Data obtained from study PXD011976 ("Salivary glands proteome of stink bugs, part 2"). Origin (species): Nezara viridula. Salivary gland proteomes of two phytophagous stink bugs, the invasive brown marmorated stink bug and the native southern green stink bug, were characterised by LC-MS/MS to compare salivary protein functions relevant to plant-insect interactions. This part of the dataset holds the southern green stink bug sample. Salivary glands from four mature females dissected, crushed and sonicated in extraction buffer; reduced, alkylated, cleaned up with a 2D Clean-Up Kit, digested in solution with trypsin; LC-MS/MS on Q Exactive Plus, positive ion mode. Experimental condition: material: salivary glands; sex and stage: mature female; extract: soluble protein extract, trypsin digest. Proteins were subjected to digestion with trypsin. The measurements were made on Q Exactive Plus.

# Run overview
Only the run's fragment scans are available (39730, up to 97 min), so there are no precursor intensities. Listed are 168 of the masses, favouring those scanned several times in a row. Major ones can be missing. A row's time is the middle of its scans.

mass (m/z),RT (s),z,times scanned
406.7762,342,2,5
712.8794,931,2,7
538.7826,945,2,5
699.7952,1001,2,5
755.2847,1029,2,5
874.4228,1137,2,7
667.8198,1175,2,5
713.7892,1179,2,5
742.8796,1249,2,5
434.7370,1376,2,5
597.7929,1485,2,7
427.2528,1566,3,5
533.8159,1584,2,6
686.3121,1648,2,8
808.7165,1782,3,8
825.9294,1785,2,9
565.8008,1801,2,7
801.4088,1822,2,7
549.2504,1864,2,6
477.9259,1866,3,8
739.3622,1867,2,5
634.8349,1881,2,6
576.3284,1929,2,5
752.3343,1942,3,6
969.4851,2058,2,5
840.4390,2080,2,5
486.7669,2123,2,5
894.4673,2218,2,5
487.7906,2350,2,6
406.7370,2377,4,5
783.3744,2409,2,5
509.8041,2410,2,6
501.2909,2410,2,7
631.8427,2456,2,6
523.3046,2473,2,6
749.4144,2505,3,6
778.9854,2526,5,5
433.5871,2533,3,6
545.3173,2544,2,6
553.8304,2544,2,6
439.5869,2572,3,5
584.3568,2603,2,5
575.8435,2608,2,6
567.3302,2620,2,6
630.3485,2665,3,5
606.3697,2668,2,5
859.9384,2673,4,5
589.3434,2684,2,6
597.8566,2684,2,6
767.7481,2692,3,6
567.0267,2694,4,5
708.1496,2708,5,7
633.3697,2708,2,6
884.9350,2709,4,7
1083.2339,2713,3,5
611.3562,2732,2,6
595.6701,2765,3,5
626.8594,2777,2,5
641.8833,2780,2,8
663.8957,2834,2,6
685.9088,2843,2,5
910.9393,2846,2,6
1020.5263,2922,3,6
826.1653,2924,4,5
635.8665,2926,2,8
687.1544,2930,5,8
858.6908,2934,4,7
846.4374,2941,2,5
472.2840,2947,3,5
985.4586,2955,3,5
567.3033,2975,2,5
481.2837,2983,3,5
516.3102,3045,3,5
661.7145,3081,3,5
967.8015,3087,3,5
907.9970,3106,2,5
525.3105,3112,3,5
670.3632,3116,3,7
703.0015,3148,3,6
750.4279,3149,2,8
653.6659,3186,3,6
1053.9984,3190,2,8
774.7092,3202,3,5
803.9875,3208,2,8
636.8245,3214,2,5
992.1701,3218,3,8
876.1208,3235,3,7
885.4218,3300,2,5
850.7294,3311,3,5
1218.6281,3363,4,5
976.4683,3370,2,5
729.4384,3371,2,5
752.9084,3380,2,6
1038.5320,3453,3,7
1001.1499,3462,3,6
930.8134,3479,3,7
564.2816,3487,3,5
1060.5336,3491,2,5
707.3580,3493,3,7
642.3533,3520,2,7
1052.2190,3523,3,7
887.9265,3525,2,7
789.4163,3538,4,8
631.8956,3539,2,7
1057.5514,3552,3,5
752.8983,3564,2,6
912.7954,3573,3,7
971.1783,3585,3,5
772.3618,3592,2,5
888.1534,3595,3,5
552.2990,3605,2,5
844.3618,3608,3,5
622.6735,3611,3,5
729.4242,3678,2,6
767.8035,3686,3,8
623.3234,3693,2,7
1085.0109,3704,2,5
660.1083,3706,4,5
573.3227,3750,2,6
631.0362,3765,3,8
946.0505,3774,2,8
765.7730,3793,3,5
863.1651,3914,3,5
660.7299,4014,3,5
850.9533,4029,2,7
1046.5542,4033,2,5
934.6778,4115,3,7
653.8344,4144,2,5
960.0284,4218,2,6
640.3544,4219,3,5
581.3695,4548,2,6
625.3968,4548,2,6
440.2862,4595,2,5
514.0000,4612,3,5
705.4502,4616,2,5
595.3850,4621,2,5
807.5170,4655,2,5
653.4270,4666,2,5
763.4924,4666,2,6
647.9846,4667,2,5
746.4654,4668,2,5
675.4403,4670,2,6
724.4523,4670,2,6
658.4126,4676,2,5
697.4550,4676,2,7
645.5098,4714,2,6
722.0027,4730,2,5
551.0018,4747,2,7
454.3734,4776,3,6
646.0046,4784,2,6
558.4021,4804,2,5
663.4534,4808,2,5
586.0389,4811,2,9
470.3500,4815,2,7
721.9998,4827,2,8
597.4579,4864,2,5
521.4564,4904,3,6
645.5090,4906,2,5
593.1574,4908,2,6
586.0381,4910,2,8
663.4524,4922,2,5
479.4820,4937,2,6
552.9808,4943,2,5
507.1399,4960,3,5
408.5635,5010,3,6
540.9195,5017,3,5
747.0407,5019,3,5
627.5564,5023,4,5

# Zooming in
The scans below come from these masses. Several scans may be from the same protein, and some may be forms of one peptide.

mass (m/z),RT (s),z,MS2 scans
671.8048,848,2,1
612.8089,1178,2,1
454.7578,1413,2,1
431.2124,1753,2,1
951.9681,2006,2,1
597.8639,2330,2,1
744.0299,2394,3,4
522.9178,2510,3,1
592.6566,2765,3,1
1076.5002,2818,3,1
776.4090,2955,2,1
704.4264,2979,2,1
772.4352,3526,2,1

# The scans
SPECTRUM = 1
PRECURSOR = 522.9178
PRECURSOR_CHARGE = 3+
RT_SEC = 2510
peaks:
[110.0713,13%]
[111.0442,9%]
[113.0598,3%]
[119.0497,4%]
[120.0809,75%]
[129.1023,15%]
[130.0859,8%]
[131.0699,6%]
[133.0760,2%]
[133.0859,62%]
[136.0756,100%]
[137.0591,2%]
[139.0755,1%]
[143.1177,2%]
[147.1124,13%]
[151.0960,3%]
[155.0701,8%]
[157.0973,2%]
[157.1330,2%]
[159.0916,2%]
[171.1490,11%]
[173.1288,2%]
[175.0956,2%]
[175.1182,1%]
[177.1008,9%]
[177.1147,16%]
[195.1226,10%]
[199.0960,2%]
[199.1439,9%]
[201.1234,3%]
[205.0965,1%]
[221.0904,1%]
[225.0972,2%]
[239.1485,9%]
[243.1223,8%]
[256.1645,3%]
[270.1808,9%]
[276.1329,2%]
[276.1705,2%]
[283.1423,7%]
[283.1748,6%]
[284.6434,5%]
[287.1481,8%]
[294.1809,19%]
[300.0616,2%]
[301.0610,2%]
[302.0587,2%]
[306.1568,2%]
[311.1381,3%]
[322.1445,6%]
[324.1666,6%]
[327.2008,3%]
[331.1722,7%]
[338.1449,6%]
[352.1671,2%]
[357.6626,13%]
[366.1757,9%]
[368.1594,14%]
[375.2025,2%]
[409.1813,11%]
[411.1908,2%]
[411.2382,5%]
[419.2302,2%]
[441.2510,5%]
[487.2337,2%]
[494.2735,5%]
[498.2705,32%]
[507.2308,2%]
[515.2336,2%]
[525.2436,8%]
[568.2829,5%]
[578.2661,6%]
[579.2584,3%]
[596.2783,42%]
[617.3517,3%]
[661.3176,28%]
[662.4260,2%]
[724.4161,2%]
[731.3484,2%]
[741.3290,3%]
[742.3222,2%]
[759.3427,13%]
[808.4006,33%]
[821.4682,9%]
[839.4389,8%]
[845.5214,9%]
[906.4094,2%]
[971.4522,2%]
Fragment assignments:
147.1124 → y1
294.1809 → y2
441.2510 → y3
498.2705 → y4
331.1722 → y5++
808.4006 → y6
324.1666 → b3
525.2436 → b5
596.2783 → b6
759.3427 → b7
906.4094 → b8
129.1023 → y1-H2O
130.0859 → y1-NH3
276.1705 → y2-H2O
731.3484 → y12-H2O++
306.1568 → b3-H2O
507.2308 → b5-H2O
578.2661 → b6-H2O
579.2584 → b6-NH3
741.3290 → b7-H2O
742.3222 → b7-NH3
568.2829 → a6
177.1008 → internal-GF-CO
205.0965 → internal-GF
221.0904 → internal-YG
225.0972 → internal-HS
283.1423 → internal-YF-CO
311.1381 → internal-YF
352.1671 → internal-GFF
368.1594 → internal-FYG
110.0713 → imm(H)
120.0809 → imm(F)
136.0756 → imm(Y)
Rank 1: SVHSNAYFYGFFK
ID confidence: near certain, 99%
Protein: CAAX prenyl protease (NEZAVI_LOCUS10114, A0A9P0HFC6)

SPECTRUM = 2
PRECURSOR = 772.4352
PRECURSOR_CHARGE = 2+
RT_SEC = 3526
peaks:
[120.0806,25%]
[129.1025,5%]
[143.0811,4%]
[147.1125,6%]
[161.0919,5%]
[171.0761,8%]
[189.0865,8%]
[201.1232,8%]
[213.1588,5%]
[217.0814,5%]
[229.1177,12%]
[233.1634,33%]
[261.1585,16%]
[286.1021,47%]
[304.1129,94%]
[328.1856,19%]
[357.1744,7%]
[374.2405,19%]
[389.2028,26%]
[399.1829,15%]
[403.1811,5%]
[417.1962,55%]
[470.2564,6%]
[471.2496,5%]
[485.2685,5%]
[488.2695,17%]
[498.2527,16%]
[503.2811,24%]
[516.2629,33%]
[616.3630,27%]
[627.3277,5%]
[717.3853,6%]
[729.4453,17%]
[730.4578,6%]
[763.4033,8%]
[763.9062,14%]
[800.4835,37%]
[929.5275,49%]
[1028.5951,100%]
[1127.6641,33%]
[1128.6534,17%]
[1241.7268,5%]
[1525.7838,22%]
Fragment assignments:
147.1125 → y1
374.2405 → y3
503.2811 → y4
616.3630 → y5
729.4453 → y6
800.4835 → y7
929.5275 → y8
1028.5951 → y9
1127.6641 → y10
189.0865 → b2
304.1129 → b3
417.1962 → b4
516.2629 → b5
129.1025 → y1-H2O
485.2685 → y4-H2O
171.0761 → b2-H2O
286.1021 → b3-H2O
399.1829 → b4-H2O
498.2527 → b5-H2O
161.0919 → a2
389.2028 → a4
488.2695 → a5
201.1232 → internal-DL-CO
213.1588 → internal-LV
217.0814 → internal-TD
229.1177 → internal-DL
328.1856 → internal-DLV
357.1744 → internal-IEN
470.2564 → internal-IIEN
Rank 1: STDLVVEAIIENIK
ID confidence: near certain, 99%
Protein: Uncharacterized protein (NEZAVI_LOCUS9116, A0A9P0HD07)

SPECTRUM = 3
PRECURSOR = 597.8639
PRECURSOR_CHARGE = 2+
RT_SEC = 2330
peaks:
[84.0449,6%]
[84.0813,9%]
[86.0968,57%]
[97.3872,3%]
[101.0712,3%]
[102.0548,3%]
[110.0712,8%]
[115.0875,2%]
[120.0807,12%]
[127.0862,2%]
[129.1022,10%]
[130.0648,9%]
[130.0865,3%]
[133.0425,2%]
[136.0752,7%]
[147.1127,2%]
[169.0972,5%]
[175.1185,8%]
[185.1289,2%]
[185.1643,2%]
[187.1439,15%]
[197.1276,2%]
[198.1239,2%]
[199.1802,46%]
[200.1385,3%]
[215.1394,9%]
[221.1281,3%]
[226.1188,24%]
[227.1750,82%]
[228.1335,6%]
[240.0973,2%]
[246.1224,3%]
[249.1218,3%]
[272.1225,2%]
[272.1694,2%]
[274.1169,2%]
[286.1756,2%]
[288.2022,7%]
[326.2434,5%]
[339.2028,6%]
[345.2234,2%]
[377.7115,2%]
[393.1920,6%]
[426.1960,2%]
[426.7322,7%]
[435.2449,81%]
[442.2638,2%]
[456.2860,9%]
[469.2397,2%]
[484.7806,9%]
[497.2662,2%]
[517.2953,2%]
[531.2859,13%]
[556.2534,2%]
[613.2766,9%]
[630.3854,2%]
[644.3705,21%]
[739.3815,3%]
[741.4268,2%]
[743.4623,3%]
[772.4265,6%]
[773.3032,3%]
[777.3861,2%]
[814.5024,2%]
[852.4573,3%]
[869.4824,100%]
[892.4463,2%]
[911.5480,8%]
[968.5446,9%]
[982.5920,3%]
Fragment assignments:
175.1185 → y1
345.2234 → y3
531.2859 → y5
644.3705 → y6
772.4265 → y7
869.4824 → y8
435.2449 → y8++
968.5446 → y9
484.7806 → y9++
227.1750 → b2
326.2434 → b3
377.7115 → y7-H2O++
852.4573 → y8-NH3
426.7322 → y8-NH3++
199.1802 → a2
197.1276 → internal-VP
198.1239 → internal-PQ-CO
226.1188 → internal-PQ
339.2028 → internal-PQL
84.0449 → imm(E-H2O)
86.0968 → imm(L/I)
101.0712 → imm(Q)
102.0548 → imm(E)
Rank 1: LLVPQLGEAVR
ID confidence: near certain, 99%
Protein: Uncharacterized protein (NEZAVI_LOCUS9116, A0A9P0HD07)

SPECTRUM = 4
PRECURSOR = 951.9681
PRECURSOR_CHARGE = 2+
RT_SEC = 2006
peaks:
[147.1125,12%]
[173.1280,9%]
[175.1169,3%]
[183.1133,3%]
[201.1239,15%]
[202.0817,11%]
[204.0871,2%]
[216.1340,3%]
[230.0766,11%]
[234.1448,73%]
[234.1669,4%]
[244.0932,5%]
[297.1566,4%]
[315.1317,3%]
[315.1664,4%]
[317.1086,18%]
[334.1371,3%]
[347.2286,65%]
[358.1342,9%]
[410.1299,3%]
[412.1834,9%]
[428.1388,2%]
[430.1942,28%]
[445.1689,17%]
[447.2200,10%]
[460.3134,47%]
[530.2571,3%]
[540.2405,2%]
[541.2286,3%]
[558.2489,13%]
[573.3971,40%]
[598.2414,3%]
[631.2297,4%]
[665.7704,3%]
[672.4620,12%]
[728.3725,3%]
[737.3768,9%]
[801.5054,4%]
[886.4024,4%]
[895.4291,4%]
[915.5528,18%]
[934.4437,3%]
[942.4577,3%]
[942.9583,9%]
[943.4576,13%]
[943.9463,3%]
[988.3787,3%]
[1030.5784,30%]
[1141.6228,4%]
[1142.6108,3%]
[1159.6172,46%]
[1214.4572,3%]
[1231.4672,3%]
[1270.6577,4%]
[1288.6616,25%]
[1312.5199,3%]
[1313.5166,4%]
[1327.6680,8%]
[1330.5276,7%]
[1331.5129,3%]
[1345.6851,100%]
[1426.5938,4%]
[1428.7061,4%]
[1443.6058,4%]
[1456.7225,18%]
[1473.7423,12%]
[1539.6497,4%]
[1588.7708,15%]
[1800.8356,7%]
Fragment assignments:
147.1125 → y1
234.1448 → y2
347.2286 → y3
460.3134 → y4
573.3971 → y5
672.4620 → y6
801.5054 → y7
915.5528 → y8
1030.5784 → y9
1159.6172 → y10
1288.6616 → y11
1345.6851 → y12
1473.7423 → y13
737.3768 → y13++
1588.7708 → y14
895.4291 → y16++
201.1239 → b2
315.1664 → b3
430.1942 → b4
558.2489 → b5
988.3787 → b9
1231.4672 → b11
1330.5276 → b12
1443.6058 → b13
216.1340 → y2-H2O
1141.6228 → y10-H2O
1142.6108 → y10-NH3
1270.6577 → y11-H2O
1327.6680 → y12-H2O
1456.7225 → y13-NH3
728.3725 → y13-H2O++
183.1133 → b2-H2O
297.1566 → b3-H2O
412.1834 → b4-H2O
540.2405 → b5-H2O
541.2286 → b5-NH3
598.2414 → b6-NH3
1214.4572 → b11-NH3
1312.5199 → b12-H2O
1313.5166 → b12-NH3
1426.5938 → b13-NH3
173.1280 → a2
530.2571 → a5
942.9583 → prec-H2O++
943.4576 → prec-NH3++
202.0817 → internal-SN
230.0766 → internal-ND
244.0932 → internal-DQ
315.1317 → internal-QGE
317.1086 → internal-SND
358.1342 → internal-NDQ
445.1689 → internal-SNDQ
Rank 1: ISNDQGEEDNEVLLLSK
ID confidence: near certain, 99%
Protein: GOST seven transmembrane domain-containing protein (NEZAVI_LOCUS5712, A0A9P0EDL1)

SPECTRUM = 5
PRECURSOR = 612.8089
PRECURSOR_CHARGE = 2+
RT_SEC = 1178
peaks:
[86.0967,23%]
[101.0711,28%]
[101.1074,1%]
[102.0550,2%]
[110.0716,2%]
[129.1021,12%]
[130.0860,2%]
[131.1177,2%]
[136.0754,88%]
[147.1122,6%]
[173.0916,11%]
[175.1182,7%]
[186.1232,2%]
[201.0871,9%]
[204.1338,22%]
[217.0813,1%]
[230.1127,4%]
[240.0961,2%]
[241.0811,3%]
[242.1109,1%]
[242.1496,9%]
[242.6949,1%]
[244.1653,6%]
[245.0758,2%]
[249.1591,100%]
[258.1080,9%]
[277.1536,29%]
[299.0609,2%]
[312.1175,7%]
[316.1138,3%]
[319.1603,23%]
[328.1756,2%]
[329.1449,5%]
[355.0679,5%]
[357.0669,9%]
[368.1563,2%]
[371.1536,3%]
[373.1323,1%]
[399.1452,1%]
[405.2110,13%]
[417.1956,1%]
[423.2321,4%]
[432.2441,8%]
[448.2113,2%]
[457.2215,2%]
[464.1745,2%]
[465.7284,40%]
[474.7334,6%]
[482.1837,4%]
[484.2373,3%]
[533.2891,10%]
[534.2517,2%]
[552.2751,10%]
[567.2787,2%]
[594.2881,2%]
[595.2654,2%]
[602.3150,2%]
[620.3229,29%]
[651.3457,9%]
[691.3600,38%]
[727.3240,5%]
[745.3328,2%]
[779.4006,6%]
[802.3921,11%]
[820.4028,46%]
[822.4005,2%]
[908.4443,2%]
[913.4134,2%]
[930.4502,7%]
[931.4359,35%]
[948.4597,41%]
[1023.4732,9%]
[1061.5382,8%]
Fragment assignments:
147.1122 → y1
204.1338 → y2
319.1603 → y3
432.2441 → y4
533.2891 → y5
620.3229 → y6
691.3600 → y7
820.4028 → y8
948.4597 → y9
474.7334 → y9++
1061.5382 → y10
277.1536 → b2
405.2110 → b3
534.2517 → b4
129.1021 → y1-H2O
130.0860 → y1-NH3
186.1232 → y2-H2O
602.3150 → y6-H2O
802.3921 → y8-H2O
930.4502 → y9-H2O
931.4359 → y9-NH3
465.7284 → y9-H2O++
249.1591 → a2
173.0916 → internal-EA-CO
201.0871 → internal-EA
230.1127 → internal-QE-CO
240.0961 → internal-QE-H2O
242.1496 → internal-LQ
258.1080 → internal-QE
329.1449 → internal-QEA
417.1956 → internal-STID
86.0967 → imm(L/I)
101.0711 → imm(Q)
101.1074 → imm(K)
102.0550 → imm(E)
136.0754 → imm(Y)
Rank 1: YLQEASTIDGK
ID confidence: near certain, 99%
Protein: GOST seven transmembrane domain-containing protein (NEZAVI_LOCUS5712, A0A9P0EDL1)

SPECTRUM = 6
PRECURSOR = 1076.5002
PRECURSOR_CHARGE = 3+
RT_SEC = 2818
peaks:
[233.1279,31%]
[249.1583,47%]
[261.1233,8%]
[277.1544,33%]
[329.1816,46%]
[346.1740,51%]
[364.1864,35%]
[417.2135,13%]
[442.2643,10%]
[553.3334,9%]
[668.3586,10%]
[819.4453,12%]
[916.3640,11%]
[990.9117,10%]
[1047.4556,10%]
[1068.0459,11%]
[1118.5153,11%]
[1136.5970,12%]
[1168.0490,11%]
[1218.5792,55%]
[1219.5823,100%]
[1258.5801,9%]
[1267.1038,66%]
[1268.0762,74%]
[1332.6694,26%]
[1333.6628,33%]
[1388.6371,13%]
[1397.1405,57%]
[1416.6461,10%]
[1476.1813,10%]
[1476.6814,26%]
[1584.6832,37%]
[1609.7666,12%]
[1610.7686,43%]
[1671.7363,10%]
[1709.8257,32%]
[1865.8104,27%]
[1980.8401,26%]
Fragment assignments:
916.3640 → y7
1584.6832 → y14
1671.7363 → y15
1865.8104 → y17
1980.8401 → y18
990.9117 → y18++
1047.4556 → y19++
1118.5153 → y21++
1168.0490 → y22++
1218.5792 → y23++
1267.1038 → y24++
1397.1405 → y26++
1476.1813 → y28++
277.1544 → b2
364.1864 → b3
1258.5801 → y24-NH3++
1388.6371 → y26-NH3++
346.1740 → b3-H2O
417.2135 → b4-H2O
249.1583 → a2
233.1279 → internal-PY-CO
261.1233 → internal-PY
553.3334 → internal-PTVAAI
1476.6814 → y28++ isotope
Rank 1: LYSAPYPTVAAIN(+0.98)GHSPAGGC(+57.02)LLAMSC(+57.02)EYR
ID confidence: very likely, 90%
Protein: Enoyl-CoA delta isomerase 1, mitochondrial (NEZAVI_LOCUS7886, A0A9P0H9Q9)

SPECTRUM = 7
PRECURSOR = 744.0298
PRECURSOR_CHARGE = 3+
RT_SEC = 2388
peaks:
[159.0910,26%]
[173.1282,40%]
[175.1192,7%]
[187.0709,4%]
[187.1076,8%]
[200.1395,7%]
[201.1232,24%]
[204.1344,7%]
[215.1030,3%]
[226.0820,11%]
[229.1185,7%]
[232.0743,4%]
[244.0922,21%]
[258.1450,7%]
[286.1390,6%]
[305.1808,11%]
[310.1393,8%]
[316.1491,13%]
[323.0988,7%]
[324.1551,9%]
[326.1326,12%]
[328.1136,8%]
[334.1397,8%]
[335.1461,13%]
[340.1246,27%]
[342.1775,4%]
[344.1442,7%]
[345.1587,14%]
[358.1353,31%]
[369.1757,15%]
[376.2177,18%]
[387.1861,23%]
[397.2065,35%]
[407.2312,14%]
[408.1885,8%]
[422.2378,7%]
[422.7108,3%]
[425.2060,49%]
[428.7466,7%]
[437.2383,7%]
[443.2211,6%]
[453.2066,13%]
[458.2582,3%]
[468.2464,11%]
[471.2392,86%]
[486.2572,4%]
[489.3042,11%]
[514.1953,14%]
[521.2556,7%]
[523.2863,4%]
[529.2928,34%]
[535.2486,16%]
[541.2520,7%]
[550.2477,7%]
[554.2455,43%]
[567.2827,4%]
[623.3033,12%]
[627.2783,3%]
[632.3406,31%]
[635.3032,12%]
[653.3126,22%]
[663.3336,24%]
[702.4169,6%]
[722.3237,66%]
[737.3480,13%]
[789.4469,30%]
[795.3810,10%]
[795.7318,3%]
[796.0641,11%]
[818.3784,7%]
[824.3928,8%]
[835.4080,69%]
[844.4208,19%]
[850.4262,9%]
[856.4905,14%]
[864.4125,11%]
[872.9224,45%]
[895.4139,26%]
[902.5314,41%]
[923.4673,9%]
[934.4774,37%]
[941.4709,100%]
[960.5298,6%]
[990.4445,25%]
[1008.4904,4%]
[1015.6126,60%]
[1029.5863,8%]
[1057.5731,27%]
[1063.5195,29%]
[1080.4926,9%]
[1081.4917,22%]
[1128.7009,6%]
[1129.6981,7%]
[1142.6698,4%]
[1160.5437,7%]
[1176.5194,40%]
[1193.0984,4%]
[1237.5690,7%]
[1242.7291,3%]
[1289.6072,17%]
Fragment assignments:
422.2378 → y3
523.2863 → y4
895.4139 → y7
1008.4904 → y8
1237.5690 → y10
824.3928 → y14++
872.9224 → y15++
201.1232 → b2
316.1491 → b3
387.1861 → b4
486.2572 → b5
258.1450 → y2-NH3
635.3032 → y5-NH3
864.4125 → y15-NH3++
369.1757 → b4-H2O
468.2464 → b5-H2O
173.1282 → a2
458.2582 → a5
Rank 1: TVDAVPPELADNINEETFQK
ID confidence: very likely, 90%
Protein: CAAX prenyl protease (NEZAVI_LOCUS10114, A0A9P0HFC6)
Looks chimeric with: KYEEIPDDWIPPDPQPYK/3 at m/z 744.03, with y3 407.2312, b4 550.2477, y5 632.3406, b5 663.3336, y7 844.4208, y8 941.4709, b8 990.4445, b9 1176.5194, b10 1289.6072

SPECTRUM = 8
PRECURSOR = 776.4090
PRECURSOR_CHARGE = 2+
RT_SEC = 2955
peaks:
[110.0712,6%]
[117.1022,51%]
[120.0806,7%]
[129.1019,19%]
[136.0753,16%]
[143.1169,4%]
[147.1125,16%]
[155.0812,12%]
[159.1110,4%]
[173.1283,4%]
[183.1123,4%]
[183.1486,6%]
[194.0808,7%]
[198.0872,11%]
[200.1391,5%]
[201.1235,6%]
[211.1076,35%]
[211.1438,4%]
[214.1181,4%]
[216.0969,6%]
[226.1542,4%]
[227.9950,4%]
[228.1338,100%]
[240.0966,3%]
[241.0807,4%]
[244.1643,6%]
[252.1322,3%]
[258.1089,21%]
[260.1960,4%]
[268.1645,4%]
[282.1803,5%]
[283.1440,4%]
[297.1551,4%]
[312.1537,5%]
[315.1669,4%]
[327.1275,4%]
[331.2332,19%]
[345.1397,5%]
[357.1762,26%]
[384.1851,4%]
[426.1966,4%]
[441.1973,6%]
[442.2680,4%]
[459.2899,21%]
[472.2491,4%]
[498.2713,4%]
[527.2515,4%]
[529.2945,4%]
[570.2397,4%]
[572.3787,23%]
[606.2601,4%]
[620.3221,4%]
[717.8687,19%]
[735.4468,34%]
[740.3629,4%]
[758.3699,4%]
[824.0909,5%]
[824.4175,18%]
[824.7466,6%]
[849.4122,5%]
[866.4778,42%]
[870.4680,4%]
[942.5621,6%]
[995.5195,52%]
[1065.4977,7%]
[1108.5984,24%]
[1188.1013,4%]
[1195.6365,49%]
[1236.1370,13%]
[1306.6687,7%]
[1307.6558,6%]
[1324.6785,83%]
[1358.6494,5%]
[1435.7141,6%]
Fragment assignments:
147.1125 → y1
260.1960 → y2
331.2332 → y3
459.2899 → y4
572.3787 → y5
866.4778 → y7
995.5195 → y8
1108.5984 → y9
1195.6365 → y10
1324.6785 → y11
228.1338 → b2
357.1762 → b3
129.1019 → y1-H2O
442.2680 → y4-NH3
1306.6687 → y11-H2O
1307.6558 → y11-NH3
1435.7141 → y12-NH3
717.8687 → y12-H2O++
211.1076 → b2-NH3
426.1966 → b4-H2O
200.1391 → a2
173.1283 → internal-SL-CO
183.1123 → internal-SL-H2O
201.1235 → internal-SL
240.0966 → internal-QE-H2O
258.1089 → internal-QE
327.1275 → internal-QES-H2O
345.1397 → internal-QES
136.0753 → imm(Y)
Rank 1: VQESLEMYLQALK
ID confidence: near certain, 99%
Protein: Enoyl-CoA delta isomerase 1, mitochondrial (NEZAVI_LOCUS7886, A0A9P0H9Q9)

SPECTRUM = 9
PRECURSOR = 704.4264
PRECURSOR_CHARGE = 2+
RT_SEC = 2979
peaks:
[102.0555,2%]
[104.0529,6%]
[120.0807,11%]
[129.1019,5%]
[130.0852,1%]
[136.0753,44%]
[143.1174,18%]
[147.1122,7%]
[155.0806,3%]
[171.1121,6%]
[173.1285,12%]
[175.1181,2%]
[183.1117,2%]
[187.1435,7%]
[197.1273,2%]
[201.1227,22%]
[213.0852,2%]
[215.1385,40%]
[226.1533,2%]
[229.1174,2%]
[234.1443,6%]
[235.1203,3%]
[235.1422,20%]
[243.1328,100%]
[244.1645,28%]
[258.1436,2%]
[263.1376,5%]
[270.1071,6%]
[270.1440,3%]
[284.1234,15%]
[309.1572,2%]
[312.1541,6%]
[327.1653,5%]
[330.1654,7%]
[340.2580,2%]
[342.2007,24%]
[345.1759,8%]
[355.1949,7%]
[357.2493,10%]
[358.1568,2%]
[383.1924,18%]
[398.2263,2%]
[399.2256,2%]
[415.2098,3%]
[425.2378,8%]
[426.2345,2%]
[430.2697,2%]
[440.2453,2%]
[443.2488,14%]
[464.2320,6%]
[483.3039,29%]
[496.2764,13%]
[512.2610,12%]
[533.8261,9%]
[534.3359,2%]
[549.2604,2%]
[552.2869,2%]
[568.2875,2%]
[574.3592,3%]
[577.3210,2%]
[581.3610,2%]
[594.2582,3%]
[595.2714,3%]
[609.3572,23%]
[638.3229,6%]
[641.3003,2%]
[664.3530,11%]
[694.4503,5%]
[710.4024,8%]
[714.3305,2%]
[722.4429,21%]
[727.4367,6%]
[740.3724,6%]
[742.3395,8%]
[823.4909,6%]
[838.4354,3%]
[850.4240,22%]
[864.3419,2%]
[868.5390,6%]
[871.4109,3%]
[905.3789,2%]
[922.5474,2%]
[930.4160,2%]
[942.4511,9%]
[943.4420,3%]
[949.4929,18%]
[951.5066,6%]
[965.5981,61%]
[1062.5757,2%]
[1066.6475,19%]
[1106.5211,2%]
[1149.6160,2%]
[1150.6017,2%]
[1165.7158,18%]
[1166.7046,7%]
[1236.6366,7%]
Fragment assignments:
147.1122 → y1
244.1645 → y2
357.2493 → y3
868.5390 → y8
965.5981 → y9
483.3039 → y9++
1066.6475 → y10
533.8261 → y10++
1165.7158 → y11
243.1328 → b2
342.2007 → b3
443.2488 → b4
129.1019 → y1-H2O
130.0852 → y1-NH3
226.1533 → y2-H2O
574.3592 → y11-H2O++
425.2378 → b4-H2O
215.1385 → a2
155.0806 → internal-PG
173.1285 → internal-VT-CO
183.1117 → internal-VT-H2O
201.1227 → internal-VT
229.1174 → internal-EV
270.1071 → internal-PGD
312.1541 → internal-EVT-H2O
330.1654 → internal-EVT
340.2580 → internal-LLI
355.1949 → internal-VTPG
383.1924 → internal-PGDL
496.2764 → internal-PGDLL
609.3572 → internal-PGDLLI
102.0555 → imm(E)
Rank 1: IEVTPGDLLIIPK
ID confidence: near certain, 99%
Protein: Acireductone dioxygenase (NEZAVI_LOCUS9481, A0A9P0HDV1)
Looks chimeric with: YVPGEVPDFYAMVEPHMK/3 at m/z 703.67, with b2 263.1376, y3 415.2098, y4 512.2610, y5 641.3003, y6 740.3724, y7 871.4109, y8 942.4511

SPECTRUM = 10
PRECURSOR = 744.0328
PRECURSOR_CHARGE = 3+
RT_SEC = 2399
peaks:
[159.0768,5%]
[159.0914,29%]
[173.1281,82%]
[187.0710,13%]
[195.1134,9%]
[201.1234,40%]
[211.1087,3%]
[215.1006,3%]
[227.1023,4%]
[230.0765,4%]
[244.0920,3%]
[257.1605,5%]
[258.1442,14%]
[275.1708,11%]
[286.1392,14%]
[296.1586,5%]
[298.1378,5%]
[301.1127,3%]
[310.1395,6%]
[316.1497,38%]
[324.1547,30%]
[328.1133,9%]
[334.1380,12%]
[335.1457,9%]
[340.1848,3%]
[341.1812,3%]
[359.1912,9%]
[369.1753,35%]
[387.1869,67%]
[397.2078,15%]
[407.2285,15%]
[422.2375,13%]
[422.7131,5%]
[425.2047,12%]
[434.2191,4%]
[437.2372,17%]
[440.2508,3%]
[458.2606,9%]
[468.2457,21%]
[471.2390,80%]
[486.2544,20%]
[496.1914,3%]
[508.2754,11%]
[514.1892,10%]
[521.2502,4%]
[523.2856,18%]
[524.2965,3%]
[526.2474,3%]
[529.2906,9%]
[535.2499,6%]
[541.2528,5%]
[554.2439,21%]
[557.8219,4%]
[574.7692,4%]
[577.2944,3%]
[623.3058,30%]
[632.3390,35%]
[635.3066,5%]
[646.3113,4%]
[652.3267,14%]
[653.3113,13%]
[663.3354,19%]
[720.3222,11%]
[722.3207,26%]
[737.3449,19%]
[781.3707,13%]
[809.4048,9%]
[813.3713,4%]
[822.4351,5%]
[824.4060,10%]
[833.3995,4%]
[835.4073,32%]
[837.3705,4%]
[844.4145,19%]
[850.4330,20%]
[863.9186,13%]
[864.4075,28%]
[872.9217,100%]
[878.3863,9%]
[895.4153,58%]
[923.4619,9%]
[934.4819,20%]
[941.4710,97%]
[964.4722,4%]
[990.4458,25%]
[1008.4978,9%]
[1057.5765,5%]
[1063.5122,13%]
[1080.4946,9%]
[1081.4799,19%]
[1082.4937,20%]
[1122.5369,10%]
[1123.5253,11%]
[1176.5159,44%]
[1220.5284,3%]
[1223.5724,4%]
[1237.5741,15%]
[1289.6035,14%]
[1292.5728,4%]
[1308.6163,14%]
The same precursor as scan 7 and at about the same time. Shared peaks include that scan's b4, b5, y3, y4, y7, y8, y10 and y15++.
Fragment assignments:
275.1708 → y2
422.2375 → y3
523.2856 → y4
652.3267 → y5
781.3707 → y6
895.4153 → y7
1008.4978 → y8
1122.5369 → y9
1237.5741 → y10
1308.6163 → y11
872.9217 → y15++
201.1234 → b2
316.1497 → b3
387.1869 → b4
486.2544 → b5
809.4048 → b8
257.1605 → y2-H2O
258.1442 → y2-NH3
635.3066 → y5-NH3
878.3863 → y7-NH3
1220.5284 → y10-NH3
863.9186 → y15-H2O++
864.4075 → y15-NH3++
298.1378 → b3-H2O
369.1753 → b4-H2O
468.2457 → b5-H2O
173.1281 → a2
359.1912 → a4
458.2606 → a5
159.0768 → internal-DA-CO
187.0710 → internal-DA
195.1134 → internal-PP
215.1006 → internal-VD
227.1023 → internal-PE
230.0765 → internal-DN
244.0920 → internal-NE
286.1392 → internal-VDA
301.1127 → internal-ADN
324.1547 → internal-PPE
340.1848 → internal-PEL
437.2372 → internal-PPEL
508.2754 → internal-PPELA
526.2474 → internal-PELAD
623.3058 → internal-PPELAD
Rank 1: TVDAVPPELADNINEETFQK
ID confidence: near certain, 99%
Protein: CAAX prenyl protease (NEZAVI_LOCUS10114, A0A9P0HFC6)

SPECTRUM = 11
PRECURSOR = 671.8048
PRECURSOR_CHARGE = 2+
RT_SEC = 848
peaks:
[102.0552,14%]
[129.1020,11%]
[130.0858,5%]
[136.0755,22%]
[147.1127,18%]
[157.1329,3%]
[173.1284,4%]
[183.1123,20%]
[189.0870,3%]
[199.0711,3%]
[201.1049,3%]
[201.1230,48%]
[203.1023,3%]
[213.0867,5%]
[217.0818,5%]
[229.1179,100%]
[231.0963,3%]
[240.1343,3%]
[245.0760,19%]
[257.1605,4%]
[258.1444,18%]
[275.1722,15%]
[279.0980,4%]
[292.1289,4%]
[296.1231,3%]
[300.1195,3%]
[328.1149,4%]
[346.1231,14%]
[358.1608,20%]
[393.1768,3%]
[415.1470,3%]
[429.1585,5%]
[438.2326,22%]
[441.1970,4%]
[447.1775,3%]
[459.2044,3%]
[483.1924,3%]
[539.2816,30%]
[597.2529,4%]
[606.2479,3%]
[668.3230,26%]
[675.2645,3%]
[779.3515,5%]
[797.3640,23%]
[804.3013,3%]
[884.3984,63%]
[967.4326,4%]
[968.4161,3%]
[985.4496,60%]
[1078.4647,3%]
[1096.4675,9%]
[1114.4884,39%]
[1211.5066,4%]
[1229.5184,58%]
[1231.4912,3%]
Fragment assignments:
147.1127 → y1
275.1722 → y2
438.2326 → y3
539.2816 → y4
668.3230 → y5
797.3640 → y6
884.3984 → y7
985.4496 → y8
1114.4884 → y9
1229.5184 → y10
229.1179 → b2
358.1608 → b3
459.2044 → b4
129.1020 → y1-H2O
130.0858 → y1-NH3
257.1605 → y2-H2O
258.1444 → y2-NH3
779.3515 → y6-H2O
967.4326 → y8-H2O
968.4161 → y8-NH3
1096.4675 → y9-H2O
1211.5066 → y10-H2O
441.1970 → b4-H2O
201.1230 → a2
189.0870 → internal-TS
199.0711 → internal-SE-H2O
203.1023 → internal-ET-CO
213.0867 → internal-ET-H2O
217.0818 → internal-SE
231.0963 → internal-ET
245.0760 → internal-DE
292.1289 → internal-YQ
328.1149 → internal-DET-H2O
346.1231 → internal-DET
393.1768 → internal-TYQ
102.0552 → imm(E)
136.0755 → imm(Y)
Rank 1: IDETSEETYQK
ID confidence: near certain, 99%
Protein: Uncharacterized protein (NEZAVI_LOCUS9116, A0A9P0HD07)

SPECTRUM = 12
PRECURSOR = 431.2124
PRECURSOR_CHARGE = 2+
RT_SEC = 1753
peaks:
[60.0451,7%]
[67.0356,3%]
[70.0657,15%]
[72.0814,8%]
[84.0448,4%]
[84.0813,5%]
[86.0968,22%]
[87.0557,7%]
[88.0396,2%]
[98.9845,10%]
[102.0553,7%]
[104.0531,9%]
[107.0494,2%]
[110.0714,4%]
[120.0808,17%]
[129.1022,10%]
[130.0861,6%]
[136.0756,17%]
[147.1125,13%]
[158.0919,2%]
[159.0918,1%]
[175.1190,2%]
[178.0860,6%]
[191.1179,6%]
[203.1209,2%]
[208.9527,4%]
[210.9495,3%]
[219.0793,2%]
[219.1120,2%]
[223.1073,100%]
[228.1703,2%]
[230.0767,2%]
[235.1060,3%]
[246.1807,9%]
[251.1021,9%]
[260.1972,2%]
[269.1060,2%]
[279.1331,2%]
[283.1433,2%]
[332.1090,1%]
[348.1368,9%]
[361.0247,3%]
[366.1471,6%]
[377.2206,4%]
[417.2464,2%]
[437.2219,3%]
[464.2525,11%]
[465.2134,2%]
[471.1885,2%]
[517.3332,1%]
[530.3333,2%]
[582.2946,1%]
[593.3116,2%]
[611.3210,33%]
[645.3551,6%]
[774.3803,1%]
Fragment assignments:
147.1125 → y1
246.1807 → y2
377.2206 → y3
464.2525 → y4
611.3210 → y5
774.3803 → y6
251.1021 → b2
129.1022 → y1-H2O
130.0861 → y1-NH3
228.1703 → y2-H2O
593.3116 → y5-H2O
60.0451 → a1
223.1073 → a2
219.0793 → internal-SM
235.1060 → internal-FS
348.1368 → internal-FSM-H2O
366.1471 → internal-FSM
465.2134 → internal-FSMV
72.0814 → imm(V)
84.0813 → imm(K-NH3)
104.0531 → imm(M)
120.0808 → imm(F)
136.0756 → imm(Y)
Rank 1: SYFSMVK
ID confidence: near certain, 99%
Protein: CAAX prenyl protease (NEZAVI_LOCUS10114, A0A9P0HFC6)

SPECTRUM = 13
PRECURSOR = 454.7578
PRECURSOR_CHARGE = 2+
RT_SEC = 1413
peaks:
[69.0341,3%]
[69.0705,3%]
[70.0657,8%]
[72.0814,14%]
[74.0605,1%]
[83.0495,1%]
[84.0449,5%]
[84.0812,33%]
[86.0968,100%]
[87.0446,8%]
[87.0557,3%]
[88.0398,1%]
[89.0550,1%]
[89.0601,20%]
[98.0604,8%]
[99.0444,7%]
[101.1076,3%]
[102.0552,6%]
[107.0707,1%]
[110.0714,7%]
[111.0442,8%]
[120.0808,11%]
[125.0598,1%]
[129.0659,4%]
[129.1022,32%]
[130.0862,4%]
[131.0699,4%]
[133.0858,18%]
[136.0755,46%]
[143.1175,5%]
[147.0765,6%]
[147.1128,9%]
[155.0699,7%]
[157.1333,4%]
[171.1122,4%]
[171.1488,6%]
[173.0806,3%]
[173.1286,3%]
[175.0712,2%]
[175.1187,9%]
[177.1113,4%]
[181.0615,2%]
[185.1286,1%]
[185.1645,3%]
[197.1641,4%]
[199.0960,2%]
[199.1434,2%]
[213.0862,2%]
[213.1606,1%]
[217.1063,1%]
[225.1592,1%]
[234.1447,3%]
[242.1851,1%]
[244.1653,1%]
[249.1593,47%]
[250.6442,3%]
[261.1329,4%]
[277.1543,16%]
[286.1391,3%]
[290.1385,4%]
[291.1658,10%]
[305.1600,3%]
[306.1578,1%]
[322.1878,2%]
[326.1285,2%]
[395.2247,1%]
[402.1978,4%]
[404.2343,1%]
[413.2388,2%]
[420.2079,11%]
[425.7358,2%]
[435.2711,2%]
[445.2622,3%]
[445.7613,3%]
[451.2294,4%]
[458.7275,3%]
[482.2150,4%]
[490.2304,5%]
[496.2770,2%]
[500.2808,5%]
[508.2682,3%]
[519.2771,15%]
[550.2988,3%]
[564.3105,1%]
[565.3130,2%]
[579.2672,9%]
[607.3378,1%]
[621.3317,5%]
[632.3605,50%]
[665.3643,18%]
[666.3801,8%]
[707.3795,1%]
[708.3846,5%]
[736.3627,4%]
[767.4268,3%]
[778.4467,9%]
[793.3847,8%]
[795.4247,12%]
Fragment assignments:
147.1128 → y1
234.1447 → y2
291.1658 → y3
420.2079 → y4
519.2771 → y5
632.3605 → y6
795.4247 → y7
277.1543 → b2
129.1022 → y1-H2O
130.0862 → y1-NH3
402.1978 → y4-H2O
249.1593 → a2
185.1645 → internal-LV-CO
213.1606 → internal-LV
286.1391 → internal-VEG
72.0814 → imm(V)
84.0449 → imm(E-H2O)
84.0812 → imm(K-NH3)
86.0968 → imm(L/I)
101.1076 → imm(K)
102.0552 → imm(E)
136.0755 → imm(Y)
Rank 1: LYLVEGSK
ID confidence: near certain, 99%
Protein: CAAX prenyl protease (NEZAVI_LOCUS10114, A0A9P0HFC6)

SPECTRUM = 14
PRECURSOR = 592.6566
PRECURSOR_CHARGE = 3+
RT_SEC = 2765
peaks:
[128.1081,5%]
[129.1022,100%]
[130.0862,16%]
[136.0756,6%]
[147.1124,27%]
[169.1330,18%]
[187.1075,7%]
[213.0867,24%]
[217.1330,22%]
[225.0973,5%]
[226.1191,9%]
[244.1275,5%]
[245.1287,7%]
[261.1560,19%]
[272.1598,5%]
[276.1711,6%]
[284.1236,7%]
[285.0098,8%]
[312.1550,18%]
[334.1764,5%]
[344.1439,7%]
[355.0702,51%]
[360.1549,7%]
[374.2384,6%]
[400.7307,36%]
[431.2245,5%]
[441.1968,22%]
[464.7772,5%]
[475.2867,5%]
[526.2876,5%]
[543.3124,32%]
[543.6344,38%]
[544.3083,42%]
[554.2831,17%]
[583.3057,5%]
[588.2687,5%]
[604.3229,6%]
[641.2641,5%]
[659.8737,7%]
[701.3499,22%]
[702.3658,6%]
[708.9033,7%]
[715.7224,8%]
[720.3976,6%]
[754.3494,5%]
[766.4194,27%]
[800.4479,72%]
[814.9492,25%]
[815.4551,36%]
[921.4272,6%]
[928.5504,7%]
Fragment assignments:
147.1124 → y1
261.1560 → y2
374.2384 → y3
475.2867 → y4
604.3229 → y5
800.4479 → y7
400.7307 → y7++
928.5504 → y8
464.7772 → y8++
708.9033 → y12++
766.4194 → y13++
814.9492 → y14++
543.6344 → y14+++
245.1287 → b2
360.1549 → b3
588.2687 → b5
701.3499 → b6
129.1022 → y1-H2O
130.0862 → y1-NH3
244.1275 → y2-NH3
217.1330 → a2
312.1550 → internal-PDV
344.1439 → internal-DVE
441.1968 → internal-PDVE
554.2831 → internal-PDVEL
815.4551 → y14++ isotope
Rank 1: FPDVELFKPVETLNK
ID confidence: near certain, 99%
Protein: Uncharacterized protein (NEZAVI_LOCUS9116, A0A9P0HD07)

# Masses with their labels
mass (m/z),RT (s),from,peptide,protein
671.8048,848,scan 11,IDETSEETYQK,Uncharacterized protein (A0A9P0HD07)
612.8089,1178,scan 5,YLQEASTIDGK,GOST seven transmembrane domain-containing protein (A0A9P0EDL1)
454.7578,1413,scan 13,LYLVEGSK,CAAX prenyl protease (A0A9P0HFC6)
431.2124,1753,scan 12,SYFSMVK,CAAX prenyl protease (A0A9P0HFC6)
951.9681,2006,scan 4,ISNDQGEEDNEVLLLSK,GOST seven transmembrane domain-containing protein (A0A9P0EDL1)
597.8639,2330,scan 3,LLVPQLGEAVR,Uncharacterized protein (A0A9P0HD07)
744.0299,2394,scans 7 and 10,TVDAVPPELADNINEETFQK,CAAX prenyl protease (A0A9P0HFC6)
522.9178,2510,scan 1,SVHSNAYFYGFFK,CAAX prenyl protease (A0A9P0HFC6)
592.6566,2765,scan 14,FPDVELFKPVETLNK,Uncharacterized protein (A0A9P0HD07)
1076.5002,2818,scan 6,LYSAPYPTVAAIN(+0.98)GHSPAGGC(+57.02)LLAMSC(+57.02)EYR,"Enoyl-CoA delta isomerase 1, mitochondrial (A0A9P0H9Q9)"
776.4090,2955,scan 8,VQESLEMYLQALK,"Enoyl-CoA delta isomerase 1, mitochondrial (A0A9P0H9Q9)"
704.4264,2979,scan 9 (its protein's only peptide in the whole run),IEVTPGDLLIIPK,Acireductone dioxygenase (A0A9P0HDV1) (rests on one peptide)
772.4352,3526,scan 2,STDLVVEAIIENIK,Uncharacterized protein (A0A9P0HD07)

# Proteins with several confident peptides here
- Scans 1, 7, 10, 12 and 13: 4 peptides of CAAX prenyl protease (NEZAVI_LOCUS10114, A0A9P0HFC6). These scans cover residues 35-54, 63-69, 239-246 and 248-260 of its 431 residues.
- Scans 2, 3, 11 and 14: 4 peptides of Uncharacterized protein (NEZAVI_LOCUS9116, A0A9P0HD07). These scans cover residues 107-120, 181-191, 217-227 and 276-290 of its 312 residues.
- Scans 4 and 5: 2 peptides of GOST seven transmembrane domain-containing protein (NEZAVI_LOCUS5712, A0A9P0EDL1). These scans cover residues 413-423 and 525-541 of its 549 residues.
- Scans 6 and 8: 2 peptides of Enoyl-CoA delta isomerase 1, mitochondrial (NEZAVI_LOCUS7886, A0A9P0H9Q9). These scans cover residues 113-142 and 263-275 of its 277 residues.